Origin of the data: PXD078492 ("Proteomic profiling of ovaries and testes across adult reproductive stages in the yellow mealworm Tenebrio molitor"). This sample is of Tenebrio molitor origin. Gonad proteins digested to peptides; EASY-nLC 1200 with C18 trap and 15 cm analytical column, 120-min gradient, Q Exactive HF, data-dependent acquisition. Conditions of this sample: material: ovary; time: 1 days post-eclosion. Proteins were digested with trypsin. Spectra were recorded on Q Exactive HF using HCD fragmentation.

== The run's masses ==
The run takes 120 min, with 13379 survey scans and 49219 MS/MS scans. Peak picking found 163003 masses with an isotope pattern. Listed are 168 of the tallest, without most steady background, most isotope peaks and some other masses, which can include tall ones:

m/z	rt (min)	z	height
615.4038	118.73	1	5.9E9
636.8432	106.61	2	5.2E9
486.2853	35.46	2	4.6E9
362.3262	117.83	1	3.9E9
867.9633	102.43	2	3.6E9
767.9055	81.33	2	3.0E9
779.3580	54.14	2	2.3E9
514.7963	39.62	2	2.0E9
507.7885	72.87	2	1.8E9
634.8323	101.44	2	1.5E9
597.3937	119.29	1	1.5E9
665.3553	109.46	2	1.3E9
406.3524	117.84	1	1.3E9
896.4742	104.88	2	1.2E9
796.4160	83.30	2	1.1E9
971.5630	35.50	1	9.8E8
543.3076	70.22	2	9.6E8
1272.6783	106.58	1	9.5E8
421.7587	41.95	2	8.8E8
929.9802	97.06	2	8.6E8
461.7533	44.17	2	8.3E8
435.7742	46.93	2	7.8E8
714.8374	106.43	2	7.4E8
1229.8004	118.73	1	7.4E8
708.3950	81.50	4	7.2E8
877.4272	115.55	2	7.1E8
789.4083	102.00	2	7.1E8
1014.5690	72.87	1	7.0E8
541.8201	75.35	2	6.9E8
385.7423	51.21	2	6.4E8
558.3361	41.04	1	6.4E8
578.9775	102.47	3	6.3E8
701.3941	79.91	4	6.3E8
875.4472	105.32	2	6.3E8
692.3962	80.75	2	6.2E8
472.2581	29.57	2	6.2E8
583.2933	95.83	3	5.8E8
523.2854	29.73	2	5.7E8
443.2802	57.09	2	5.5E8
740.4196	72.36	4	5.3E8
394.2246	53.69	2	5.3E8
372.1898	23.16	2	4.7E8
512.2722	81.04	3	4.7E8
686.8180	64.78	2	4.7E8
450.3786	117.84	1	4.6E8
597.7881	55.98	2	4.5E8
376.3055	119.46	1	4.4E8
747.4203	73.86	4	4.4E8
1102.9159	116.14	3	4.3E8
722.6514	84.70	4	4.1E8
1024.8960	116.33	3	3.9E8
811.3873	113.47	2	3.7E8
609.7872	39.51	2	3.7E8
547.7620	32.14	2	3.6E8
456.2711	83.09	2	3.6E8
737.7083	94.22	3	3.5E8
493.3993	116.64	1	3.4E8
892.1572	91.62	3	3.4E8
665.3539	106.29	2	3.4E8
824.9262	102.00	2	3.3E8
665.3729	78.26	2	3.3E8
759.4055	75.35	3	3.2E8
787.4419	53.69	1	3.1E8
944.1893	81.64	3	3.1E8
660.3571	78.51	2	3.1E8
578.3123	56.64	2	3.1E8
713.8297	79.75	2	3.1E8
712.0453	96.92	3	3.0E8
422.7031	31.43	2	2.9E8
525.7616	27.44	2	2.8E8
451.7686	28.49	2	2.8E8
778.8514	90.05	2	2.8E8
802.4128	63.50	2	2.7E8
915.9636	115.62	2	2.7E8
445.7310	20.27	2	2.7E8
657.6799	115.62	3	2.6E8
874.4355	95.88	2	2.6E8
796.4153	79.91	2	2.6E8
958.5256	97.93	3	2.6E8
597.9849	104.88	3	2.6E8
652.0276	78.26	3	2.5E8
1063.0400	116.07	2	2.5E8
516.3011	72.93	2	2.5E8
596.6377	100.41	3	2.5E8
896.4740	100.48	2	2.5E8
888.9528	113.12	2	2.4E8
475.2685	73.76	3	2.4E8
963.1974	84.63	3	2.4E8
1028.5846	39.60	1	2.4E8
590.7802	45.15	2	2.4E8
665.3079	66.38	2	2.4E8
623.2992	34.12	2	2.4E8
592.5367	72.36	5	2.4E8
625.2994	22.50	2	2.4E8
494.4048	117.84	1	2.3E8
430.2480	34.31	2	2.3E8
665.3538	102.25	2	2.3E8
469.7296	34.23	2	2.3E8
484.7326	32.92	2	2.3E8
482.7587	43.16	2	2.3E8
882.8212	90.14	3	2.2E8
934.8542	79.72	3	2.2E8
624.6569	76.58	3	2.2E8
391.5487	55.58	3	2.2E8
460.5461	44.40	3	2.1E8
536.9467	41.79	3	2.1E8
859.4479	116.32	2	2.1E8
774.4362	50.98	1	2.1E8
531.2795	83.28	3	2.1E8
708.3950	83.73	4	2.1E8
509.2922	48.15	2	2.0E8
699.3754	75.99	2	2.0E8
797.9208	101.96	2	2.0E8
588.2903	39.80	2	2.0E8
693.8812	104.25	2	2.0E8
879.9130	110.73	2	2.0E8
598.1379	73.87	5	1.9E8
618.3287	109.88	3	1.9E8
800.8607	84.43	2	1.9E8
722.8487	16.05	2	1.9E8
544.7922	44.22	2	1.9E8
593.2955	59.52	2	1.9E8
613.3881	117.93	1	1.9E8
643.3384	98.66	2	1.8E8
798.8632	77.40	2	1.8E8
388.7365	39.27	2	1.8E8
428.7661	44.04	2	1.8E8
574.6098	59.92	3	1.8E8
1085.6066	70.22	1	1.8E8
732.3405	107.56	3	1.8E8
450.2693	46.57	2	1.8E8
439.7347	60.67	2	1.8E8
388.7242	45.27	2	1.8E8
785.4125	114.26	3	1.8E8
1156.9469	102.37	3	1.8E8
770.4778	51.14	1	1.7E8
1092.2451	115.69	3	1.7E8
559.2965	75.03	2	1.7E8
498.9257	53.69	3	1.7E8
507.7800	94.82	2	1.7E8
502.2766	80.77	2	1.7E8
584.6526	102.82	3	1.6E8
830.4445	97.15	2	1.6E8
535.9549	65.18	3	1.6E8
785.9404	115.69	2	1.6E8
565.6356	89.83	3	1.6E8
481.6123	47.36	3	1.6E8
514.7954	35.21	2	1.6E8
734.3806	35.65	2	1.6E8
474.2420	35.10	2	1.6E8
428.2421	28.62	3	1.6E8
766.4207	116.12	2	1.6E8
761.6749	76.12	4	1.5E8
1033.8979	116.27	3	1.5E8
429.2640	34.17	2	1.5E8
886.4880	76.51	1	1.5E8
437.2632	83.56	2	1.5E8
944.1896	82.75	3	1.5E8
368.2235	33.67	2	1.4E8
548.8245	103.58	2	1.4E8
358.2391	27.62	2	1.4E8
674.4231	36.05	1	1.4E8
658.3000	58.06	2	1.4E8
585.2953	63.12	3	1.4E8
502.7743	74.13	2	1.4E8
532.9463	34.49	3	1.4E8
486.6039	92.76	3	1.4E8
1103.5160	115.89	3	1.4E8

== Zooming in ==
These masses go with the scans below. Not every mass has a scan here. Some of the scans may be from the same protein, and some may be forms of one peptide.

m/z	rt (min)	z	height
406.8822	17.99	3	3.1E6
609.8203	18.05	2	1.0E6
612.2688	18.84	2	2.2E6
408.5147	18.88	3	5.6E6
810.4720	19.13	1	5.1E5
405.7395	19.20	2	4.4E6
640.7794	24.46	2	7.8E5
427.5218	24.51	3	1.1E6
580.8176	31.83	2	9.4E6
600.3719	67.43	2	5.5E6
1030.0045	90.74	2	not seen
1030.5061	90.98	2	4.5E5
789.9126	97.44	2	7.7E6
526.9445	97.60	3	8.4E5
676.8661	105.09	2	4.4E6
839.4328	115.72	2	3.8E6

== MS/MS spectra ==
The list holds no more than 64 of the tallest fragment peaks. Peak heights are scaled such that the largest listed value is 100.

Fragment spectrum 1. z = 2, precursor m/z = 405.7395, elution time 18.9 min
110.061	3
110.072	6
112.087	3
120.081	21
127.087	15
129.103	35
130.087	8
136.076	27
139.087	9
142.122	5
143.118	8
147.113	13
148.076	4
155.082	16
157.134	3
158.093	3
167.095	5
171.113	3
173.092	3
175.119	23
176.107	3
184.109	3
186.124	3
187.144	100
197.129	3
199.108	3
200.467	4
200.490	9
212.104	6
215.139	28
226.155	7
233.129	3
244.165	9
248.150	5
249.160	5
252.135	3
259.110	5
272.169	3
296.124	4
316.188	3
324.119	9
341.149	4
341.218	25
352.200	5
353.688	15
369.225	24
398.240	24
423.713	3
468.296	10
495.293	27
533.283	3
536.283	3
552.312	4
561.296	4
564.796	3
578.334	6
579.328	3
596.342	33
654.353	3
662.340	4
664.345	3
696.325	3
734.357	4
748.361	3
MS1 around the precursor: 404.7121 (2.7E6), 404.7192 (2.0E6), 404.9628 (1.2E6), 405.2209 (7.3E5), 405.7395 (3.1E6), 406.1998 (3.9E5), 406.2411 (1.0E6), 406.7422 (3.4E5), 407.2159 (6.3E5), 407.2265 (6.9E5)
Interpreted peaks: a2 187.144 | y1-18 129.103 | y6 596.342 | b2 215.139 | y5 495.293 | y3 341.218 | y4 398.240 | int. PG 155.082 | int. PG-28 127.087 | y1 147.113 | y2 244.165 | y1-17 130.087 | y2-18 226.155 | y6-18 578.334 | y5^2 248.150 | int. PGP 252.135 | int. TP-28 171.113 | int. TP 199.108 | b3 316.188 | b2-18 197.129
Match: TITPGPPK
Chance of being right: 99%

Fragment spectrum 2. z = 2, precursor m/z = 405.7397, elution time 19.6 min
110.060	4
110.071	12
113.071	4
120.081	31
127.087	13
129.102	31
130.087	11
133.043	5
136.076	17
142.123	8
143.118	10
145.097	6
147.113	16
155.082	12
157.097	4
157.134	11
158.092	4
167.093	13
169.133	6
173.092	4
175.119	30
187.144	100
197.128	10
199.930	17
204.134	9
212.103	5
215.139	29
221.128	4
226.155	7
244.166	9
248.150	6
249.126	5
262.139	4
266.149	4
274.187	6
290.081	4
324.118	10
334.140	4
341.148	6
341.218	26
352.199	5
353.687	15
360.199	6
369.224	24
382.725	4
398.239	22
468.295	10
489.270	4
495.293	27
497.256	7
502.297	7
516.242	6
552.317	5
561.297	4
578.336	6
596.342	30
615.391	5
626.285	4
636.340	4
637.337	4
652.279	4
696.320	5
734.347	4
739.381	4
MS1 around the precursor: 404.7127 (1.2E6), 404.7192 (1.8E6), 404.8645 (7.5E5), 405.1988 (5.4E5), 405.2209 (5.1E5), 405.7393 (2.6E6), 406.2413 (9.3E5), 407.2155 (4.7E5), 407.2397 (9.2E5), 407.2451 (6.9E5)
Same precursor as scan 1. The peaks in common include that scan's b2, y1, y2, y3, y4, y5, y5^2 and y6.
Interpreted peaks: a2 187.144 | y1-18 129.102 | y6 596.342 | b2 215.139 | y5 495.293 | y3 341.218 | y4 398.239 | y1 147.113 | y1-17 130.087 | b2-18 197.128 | y2 244.166 | y2-18 226.155 | y5^2 248.150
Match: TITPGPPK
Chance of being right: 99%

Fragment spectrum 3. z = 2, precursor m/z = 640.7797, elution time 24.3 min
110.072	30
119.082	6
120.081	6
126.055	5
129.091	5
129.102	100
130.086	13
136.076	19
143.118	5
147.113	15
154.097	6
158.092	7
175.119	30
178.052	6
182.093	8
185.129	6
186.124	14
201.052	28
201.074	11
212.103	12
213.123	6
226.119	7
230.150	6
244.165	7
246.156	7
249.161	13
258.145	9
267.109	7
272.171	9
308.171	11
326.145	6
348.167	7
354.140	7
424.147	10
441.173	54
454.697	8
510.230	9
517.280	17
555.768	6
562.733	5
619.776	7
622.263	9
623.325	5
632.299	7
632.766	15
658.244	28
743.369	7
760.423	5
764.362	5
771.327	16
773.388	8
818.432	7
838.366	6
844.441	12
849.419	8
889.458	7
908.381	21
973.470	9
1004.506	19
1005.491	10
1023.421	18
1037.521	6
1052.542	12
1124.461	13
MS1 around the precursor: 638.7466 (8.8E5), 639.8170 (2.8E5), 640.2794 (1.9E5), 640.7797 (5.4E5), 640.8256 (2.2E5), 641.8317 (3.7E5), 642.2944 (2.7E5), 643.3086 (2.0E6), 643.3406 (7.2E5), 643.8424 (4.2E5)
Interpreted peaks: a1 129.102 | immonium H 110.072 | y1 175.119 | y4 658.244 | y6 908.381 | immonium Y 136.076 | y7 1023.421 | y5 771.327 | y8 1124.461 | b4 510.230 | b2 258.145 | y6^2 454.697 | int. TDH 354.140 | y1-17 158.092 | a2 230.150 | y8^2 562.733
Match: [+57.0215]-VTDHIYC[+57.0215]C[+57.0215]R
Chance of being right: 85%

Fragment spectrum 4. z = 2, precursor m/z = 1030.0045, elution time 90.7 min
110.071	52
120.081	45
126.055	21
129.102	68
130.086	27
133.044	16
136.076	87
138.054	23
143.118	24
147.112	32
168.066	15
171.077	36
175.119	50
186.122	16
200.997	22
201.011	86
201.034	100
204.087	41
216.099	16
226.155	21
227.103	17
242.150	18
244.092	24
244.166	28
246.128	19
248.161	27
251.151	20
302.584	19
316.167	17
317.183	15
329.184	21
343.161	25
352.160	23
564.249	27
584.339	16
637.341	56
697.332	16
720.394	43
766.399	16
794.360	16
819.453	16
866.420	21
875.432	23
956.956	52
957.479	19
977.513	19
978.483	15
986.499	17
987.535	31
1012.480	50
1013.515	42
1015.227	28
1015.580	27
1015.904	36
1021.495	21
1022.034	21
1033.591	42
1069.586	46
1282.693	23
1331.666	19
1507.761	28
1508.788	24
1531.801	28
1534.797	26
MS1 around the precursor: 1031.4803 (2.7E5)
Interpreted peaks: y1-18 129.102 | immonium F 120.081 | y7 720.394 | y10 1033.591 | y1 147.112 | y15 1507.761 | y10-18 1015.580 | y1-17 130.086 | y2 248.161 | immonium C(cam) 133.044 | y8 819.453
Match: MTGGGFGGC[+57.0215]TVTLVNSTAVTK as its M+1 isotope
Chance of being right: 90%

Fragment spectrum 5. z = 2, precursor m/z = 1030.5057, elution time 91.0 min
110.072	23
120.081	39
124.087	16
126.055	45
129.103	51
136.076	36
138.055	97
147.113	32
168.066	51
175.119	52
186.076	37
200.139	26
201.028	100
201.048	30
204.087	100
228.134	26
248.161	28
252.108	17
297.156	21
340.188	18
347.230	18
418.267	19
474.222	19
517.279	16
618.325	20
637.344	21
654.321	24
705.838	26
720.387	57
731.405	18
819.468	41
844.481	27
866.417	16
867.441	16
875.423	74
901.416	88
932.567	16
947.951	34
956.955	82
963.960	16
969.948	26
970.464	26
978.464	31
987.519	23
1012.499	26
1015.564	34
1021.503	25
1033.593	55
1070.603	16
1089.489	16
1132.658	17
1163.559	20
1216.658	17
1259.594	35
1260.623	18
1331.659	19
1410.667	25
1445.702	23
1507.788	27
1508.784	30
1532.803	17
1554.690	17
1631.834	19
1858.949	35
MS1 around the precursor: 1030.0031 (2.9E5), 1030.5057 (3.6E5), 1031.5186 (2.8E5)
Interpreted peaks: y7 720.387 | y10 1033.593 | y1-18 129.103 | y8 819.468 | immonium F 120.081 | y1 147.113 | y15 isotope 1508.784 | y2 248.161 | y15 1507.788 | y4 418.267 | y3 347.230 | y11 1132.658
Match: MTGGGFGGC[+57.0215]TVTLVNSTAVTK as its M+2 isotope
Chance of being right: 90%

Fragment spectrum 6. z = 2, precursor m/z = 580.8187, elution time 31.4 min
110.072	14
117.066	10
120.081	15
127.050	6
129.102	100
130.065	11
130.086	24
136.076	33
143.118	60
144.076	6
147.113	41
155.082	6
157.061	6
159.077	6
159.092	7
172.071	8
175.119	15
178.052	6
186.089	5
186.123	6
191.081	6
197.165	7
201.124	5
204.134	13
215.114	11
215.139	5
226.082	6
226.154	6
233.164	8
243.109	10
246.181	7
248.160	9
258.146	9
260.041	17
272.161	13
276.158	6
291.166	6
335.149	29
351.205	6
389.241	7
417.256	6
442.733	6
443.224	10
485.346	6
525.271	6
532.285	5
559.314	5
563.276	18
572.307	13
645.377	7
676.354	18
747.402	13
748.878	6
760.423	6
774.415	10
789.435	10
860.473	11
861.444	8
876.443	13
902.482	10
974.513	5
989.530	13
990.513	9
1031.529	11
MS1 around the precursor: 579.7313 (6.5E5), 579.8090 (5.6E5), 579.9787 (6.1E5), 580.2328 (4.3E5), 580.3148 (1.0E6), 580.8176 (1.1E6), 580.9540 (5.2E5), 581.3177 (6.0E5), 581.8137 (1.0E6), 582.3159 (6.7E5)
Interpreted peaks: y2 335.149 | y5 676.354 | y1 175.119 | y9 1031.529 | y7 860.473 | y6 789.435 | b2 186.123 | y8 974.513
Match: KGNALLIDC[+57.0215]R as its M+1 isotope
Chance of being right: 90%

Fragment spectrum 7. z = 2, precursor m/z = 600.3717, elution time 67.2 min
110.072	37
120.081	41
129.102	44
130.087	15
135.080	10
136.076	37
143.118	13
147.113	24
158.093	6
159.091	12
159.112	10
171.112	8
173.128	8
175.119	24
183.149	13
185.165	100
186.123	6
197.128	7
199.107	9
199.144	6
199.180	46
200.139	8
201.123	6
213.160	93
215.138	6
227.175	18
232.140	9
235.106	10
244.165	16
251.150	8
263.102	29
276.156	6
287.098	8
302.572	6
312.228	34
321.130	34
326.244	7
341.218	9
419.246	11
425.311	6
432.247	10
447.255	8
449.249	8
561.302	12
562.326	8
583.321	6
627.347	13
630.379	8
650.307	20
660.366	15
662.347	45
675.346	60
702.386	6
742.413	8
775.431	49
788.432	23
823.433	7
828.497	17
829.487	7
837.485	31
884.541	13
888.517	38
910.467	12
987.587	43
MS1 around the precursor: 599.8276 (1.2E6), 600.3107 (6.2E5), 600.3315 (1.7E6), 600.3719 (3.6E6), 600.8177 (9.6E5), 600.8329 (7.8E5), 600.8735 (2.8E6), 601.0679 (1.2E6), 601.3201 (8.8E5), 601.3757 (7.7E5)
Interpreted peaks: a2 185.165 | b2 213.160 | y7 775.431 | y6 662.347 | y1-18 129.102 | y9 987.587 | y8 888.517 | b3 312.228 | y1 147.113 | y1-17 130.087 | y5 561.302 | y4 447.255 | int. VLI 326.244 | b4 425.311
Match: IVVLITNSNVK
Chance of being right: 99%

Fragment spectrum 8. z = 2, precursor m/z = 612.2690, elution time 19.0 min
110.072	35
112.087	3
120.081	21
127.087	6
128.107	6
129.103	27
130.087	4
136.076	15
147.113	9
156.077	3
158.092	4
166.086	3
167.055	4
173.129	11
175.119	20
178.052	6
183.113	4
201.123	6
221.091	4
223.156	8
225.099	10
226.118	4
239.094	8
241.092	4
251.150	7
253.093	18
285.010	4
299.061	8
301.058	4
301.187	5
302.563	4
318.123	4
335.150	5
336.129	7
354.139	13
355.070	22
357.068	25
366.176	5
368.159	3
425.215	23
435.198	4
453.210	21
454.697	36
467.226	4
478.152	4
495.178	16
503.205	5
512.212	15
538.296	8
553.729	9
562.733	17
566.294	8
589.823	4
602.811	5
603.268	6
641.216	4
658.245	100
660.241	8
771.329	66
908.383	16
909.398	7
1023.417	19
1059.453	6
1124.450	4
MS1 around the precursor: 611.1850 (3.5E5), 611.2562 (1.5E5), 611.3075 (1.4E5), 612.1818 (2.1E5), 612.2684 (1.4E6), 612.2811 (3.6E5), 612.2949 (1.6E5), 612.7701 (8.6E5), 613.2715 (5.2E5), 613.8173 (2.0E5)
Relative to scan 3, this peptide measures about 57.02 Da lighter. Shared peaks include that scan's y1, y4, y5, y6, y6^2, y7 and y8^2. Moved by the same mass: scan 3's b2 to 201.123, b4 to 453.210.
Interpreted peaks: y4 658.245 | y5 771.329 | y6^2 454.697 | immonium H 110.072 | a4 425.215 | b4 453.210 | y1 175.119 | y7 1023.417 | int. DH 253.093 | y8^2 562.733 | y3 495.178 | y6 908.383 | y7^2 512.212 | immonium Y 136.076 | int. TDH 354.139 | a2 173.129 | int. DH-28 225.099 | y8-18^2 553.729 | b5 566.294 | int. HI-28 223.156 | a5 538.296 | int. HI 251.150 | int. TDH-18 336.129 | b2 201.123 | precursor-18^2 603.268 | y7-18^2 503.205 | int. DHI 366.176 | y2 335.150 | int. TDHI 467.226 | y2-17 318.123 | y4-17 641.216 | b2-18 183.113 | b4-18 435.198 | y3-17 478.152 | y1-17 158.092 | immonium R-17 112.087
Match: VTDHIYC[+57.0215]C[+57.0215]R
Chance of being right: 99%

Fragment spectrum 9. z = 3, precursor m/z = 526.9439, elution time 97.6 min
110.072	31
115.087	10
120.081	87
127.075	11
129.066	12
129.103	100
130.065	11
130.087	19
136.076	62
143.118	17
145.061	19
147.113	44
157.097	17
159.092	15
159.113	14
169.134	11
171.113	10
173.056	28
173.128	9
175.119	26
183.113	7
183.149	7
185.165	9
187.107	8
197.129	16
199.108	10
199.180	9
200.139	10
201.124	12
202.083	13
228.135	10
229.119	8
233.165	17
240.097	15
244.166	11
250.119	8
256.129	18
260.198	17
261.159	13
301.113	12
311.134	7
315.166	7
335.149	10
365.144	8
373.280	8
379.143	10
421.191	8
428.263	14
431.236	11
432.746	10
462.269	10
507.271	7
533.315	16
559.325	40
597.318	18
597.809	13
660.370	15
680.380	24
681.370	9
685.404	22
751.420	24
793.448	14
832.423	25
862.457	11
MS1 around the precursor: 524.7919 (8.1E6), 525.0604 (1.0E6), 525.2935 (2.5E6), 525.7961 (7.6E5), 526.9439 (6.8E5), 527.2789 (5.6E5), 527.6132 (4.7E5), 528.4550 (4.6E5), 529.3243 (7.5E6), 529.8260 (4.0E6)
Interpreted peaks: a2 129.103 | immonium F 120.081 | immonium Y 136.076 | y1 147.113 | y5 559.325 | y8 832.423 | y1-17 130.087 | b2 157.097 | y6 660.370 | y4 462.269 | int. SNY 365.144 | int. ISN 315.166 | y3^2 183.113
Match: GVISNYIGDTPPAFK
Chance of being right: 99%

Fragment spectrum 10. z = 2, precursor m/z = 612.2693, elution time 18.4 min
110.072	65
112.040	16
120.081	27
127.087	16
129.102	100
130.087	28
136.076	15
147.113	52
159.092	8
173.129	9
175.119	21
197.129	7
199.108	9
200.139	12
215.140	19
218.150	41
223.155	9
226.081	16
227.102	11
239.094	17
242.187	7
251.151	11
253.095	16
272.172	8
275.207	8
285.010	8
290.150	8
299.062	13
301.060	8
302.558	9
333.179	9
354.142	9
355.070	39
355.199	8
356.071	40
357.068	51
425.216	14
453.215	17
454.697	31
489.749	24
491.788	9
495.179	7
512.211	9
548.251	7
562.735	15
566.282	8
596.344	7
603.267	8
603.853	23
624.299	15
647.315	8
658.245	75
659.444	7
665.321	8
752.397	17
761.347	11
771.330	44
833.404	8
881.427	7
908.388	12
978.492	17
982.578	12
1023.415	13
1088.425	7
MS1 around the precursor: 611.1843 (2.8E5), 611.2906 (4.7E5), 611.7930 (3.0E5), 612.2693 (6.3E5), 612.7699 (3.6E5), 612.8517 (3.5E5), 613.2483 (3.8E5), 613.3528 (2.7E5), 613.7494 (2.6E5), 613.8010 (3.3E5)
Same precursor as scan 8. Shared peaks include that scan's y3, y4, y5, y6, y6^2, y7, y7^2 and y8^2.
Interpreted peaks: y4 658.245 | immonium H 110.072 | y5 771.330 | y6^2 454.697 | y1 175.119 | immonium Y 136.076 | y8^2 562.735 | y7 1023.415 | y6 908.388 | int. TDH 354.142 | y7^2 512.211 | a2 173.129 | precursor-18^2 603.267 | y3 495.179
Match: VTDHIYC[+57.0215]C[+57.0215]R
Chance of being right: 99%

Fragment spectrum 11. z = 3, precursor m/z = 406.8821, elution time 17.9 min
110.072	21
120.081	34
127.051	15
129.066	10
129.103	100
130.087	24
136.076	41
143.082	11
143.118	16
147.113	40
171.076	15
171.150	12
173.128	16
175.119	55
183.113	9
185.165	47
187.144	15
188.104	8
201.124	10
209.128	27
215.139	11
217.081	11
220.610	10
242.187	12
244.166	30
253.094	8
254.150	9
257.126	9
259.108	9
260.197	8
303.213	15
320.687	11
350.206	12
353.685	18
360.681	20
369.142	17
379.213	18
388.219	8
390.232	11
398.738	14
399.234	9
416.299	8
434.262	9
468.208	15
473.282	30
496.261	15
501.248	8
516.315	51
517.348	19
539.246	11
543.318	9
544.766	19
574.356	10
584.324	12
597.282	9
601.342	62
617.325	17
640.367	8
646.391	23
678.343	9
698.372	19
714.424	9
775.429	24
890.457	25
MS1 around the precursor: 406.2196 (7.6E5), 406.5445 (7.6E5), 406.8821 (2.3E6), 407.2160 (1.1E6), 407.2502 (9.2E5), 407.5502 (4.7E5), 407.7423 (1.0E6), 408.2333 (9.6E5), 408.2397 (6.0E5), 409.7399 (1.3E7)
Interpreted peaks: y1 175.119 | y7 890.457 | y6 775.429 | y5 646.391 | y9-17^2 544.766 | y4 517.348 | y6-18^2 379.213 | y8^2 496.261 | y2 303.213 | y3 416.299 | y6^2 388.219
Match: INTDEETIKR
Chance of being right: 99%

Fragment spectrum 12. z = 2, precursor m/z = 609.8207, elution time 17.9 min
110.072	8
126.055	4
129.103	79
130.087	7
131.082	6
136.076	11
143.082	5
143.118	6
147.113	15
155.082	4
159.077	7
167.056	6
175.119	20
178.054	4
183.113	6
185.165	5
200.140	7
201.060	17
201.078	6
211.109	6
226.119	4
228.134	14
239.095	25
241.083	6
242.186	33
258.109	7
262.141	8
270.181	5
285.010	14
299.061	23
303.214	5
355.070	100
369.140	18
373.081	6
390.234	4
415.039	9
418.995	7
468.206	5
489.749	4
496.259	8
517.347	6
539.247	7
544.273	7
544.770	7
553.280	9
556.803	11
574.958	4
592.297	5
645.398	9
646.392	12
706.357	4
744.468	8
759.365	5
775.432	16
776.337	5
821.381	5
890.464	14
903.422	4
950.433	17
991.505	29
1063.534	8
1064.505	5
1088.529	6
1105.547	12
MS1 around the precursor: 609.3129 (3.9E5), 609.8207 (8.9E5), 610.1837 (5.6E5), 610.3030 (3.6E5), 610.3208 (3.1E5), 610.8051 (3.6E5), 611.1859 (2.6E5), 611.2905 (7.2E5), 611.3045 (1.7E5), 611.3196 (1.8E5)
Same neutral mass as scan 11, at another charge and at about the same time. Recurring here: that scan's y1, y2, y4, y5, y6, y7 and y8^2.
Interpreted peaks: y8 991.505 | y1 175.119 | y6 775.432 | b2 228.134 | y7 890.464 | y5 646.392 | y9 1105.547 | y9^2 553.280 | y8^2 496.259 | a2 200.140 | y9-17^2 544.770 | y9-18^2 544.273 | y4 517.347 | b2-17 211.109 | y9-17 1088.529 | y2 303.214
Match: INTDEETIKR
Chance of being right: 99%

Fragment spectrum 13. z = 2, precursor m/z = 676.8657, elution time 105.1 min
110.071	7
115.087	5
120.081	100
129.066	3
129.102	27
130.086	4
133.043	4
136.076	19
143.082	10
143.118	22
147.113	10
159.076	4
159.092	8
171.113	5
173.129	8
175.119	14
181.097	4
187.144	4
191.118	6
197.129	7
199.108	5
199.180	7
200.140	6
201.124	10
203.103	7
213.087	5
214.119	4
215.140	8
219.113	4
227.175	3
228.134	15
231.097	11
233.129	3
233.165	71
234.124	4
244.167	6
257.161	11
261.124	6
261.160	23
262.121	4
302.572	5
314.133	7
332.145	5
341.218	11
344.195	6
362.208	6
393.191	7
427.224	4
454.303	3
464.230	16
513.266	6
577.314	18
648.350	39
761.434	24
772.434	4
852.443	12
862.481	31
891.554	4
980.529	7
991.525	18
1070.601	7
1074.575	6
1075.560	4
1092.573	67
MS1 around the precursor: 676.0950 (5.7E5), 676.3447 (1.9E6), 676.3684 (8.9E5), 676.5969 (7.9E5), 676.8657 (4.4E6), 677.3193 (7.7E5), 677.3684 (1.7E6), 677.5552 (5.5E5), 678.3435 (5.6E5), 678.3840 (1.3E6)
Interpreted peaks: immonium F 120.081 | a2 233.165 | y10 1092.573 | y6 648.350 | y8 862.481 | y7 761.434 | b2 261.160 | y5 577.314 | y9 991.525 | y4 464.230 | y1 175.119 | int. TE 231.097 | int. IT 215.140 | int. TET-18 314.133 | int. IT-18 197.129 | y3 393.191 | int. TE-28 203.103 | b3 362.208 | b3-18 344.195 | int. TET 332.145 | int. TE-18 213.087 | int. IT-28 187.144
Match: FITETLALAMSR
Chance of being right: 99%

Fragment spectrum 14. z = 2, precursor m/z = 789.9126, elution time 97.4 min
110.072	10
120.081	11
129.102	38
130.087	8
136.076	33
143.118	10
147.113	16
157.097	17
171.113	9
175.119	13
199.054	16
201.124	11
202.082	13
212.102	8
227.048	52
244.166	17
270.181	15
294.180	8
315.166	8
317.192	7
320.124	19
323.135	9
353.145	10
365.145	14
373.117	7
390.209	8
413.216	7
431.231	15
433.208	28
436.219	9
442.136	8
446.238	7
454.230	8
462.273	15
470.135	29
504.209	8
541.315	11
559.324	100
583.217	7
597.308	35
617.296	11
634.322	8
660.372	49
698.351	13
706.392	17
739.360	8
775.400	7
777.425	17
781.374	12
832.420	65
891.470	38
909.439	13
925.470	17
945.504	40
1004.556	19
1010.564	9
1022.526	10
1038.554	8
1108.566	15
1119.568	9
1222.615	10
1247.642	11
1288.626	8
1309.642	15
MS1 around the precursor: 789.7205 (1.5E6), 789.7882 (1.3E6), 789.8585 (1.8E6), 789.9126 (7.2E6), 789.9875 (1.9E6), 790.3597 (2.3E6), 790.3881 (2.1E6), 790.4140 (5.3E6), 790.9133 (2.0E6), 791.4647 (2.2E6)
The same neutral mass as scan 9, in a different charge state and at about the same time. Shared peaks include that scan's b2, y1, y4, y5, y6 and y8.
Interpreted peaks: y5 559.324 | y8 832.420 | y6 660.372 | y9 945.504 | a2 129.102 | immonium Y 136.076 | b2 157.097 | y1 147.113 | y4 462.273 | y10 1108.566 | b3 270.181 | y12 1309.642 | int. SNY 365.145 | int. SN 202.082 | b6-17 617.296 | immonium F 120.081 | int. IS 201.124 | int. IG-28 143.118 | y11 1222.615 | int. IG 171.113 | b6 634.322 | int. ISN 315.166 | y2 294.180 | y1-17 130.087 | b5-17 454.230 | y7 775.400 | int. PPAF 413.216
Match: GVISNYIGDTPPAFK
Chance of being right: 99%

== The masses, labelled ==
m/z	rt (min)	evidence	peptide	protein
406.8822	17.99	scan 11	INTDEETIKR	C2HC/C3H-type domain-containing protein (A0A8J6LEC7)
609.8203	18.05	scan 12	INTDEETIKR	C2HC/C3H-type domain-containing protein (A0A8J6LEC7)
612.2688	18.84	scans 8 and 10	VTDHIYC[+57.0215]C[+57.0215]R	Dymeclin (A0A8J6LB42)
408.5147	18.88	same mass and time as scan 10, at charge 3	VTDHIYC[+57.0215]C[+57.0215]R	Dymeclin (A0A8J6LB42)
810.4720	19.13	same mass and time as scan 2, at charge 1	TITPGPPK	C2HC/C3H-type domain-containing protein (A0A8J6LEC7)
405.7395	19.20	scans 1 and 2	TITPGPPK	C2HC/C3H-type domain-containing protein (A0A8J6LEC7)
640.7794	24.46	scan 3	[+57.0215]-VTDHIYC[+57.0215]C[+57.0215]R	Dymeclin (A0A8J6LB42)
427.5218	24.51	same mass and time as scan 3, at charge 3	[+57.0215]-VTDHIYC[+57.0215]C[+57.0215]R	Dymeclin (A0A8J6LB42)
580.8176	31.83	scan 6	KGNALLIDC[+57.0215]R as its M+1 isotope	C2HC/C3H-type domain-containing protein (A0A8J6LEC7)
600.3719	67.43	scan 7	IVVLITNSNVK	C2HC/C3H-type domain-containing protein (A0A8J6LEC7)
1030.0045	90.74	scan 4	MTGGGFGGC[+57.0215]TVTLVNSTAVTK as its M+1 isotope	C2HC/C3H-type domain-containing protein (A0A8J6LEC7)
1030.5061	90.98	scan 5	MTGGGFGGC[+57.0215]TVTLVNSTAVTK as its M+2 isotope	C2HC/C3H-type domain-containing protein (A0A8J6LEC7)
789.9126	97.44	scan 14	GVISNYIGDTPPAFK	C2HC/C3H-type domain-containing protein (A0A8J6LEC7)
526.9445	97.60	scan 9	GVISNYIGDTPPAFK	C2HC/C3H-type domain-containing protein (A0A8J6LEC7)
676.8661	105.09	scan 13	FITETLALAMSR	Dymeclin (A0A8J6LB42)
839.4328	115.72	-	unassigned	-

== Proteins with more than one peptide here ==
- Scans 1, 2, 4, 5, 6, 7, 9, 11, 12 and 14: 6 peptides of C2HC/C3H-type domain-containing protein (GEV33_003076, A0A8J6LEC7). These scans cover residues 39-46, 53-67, 137-146, 160-170, 211-220 and 286-306 of its 1160 residues.
- Scans 3, 8, 10 and 13: 2 peptides of Dymeclin (GEV33_008958, A0A8J6LB42). These scans cover residues 654-662 and 772-783 of its 817 residues.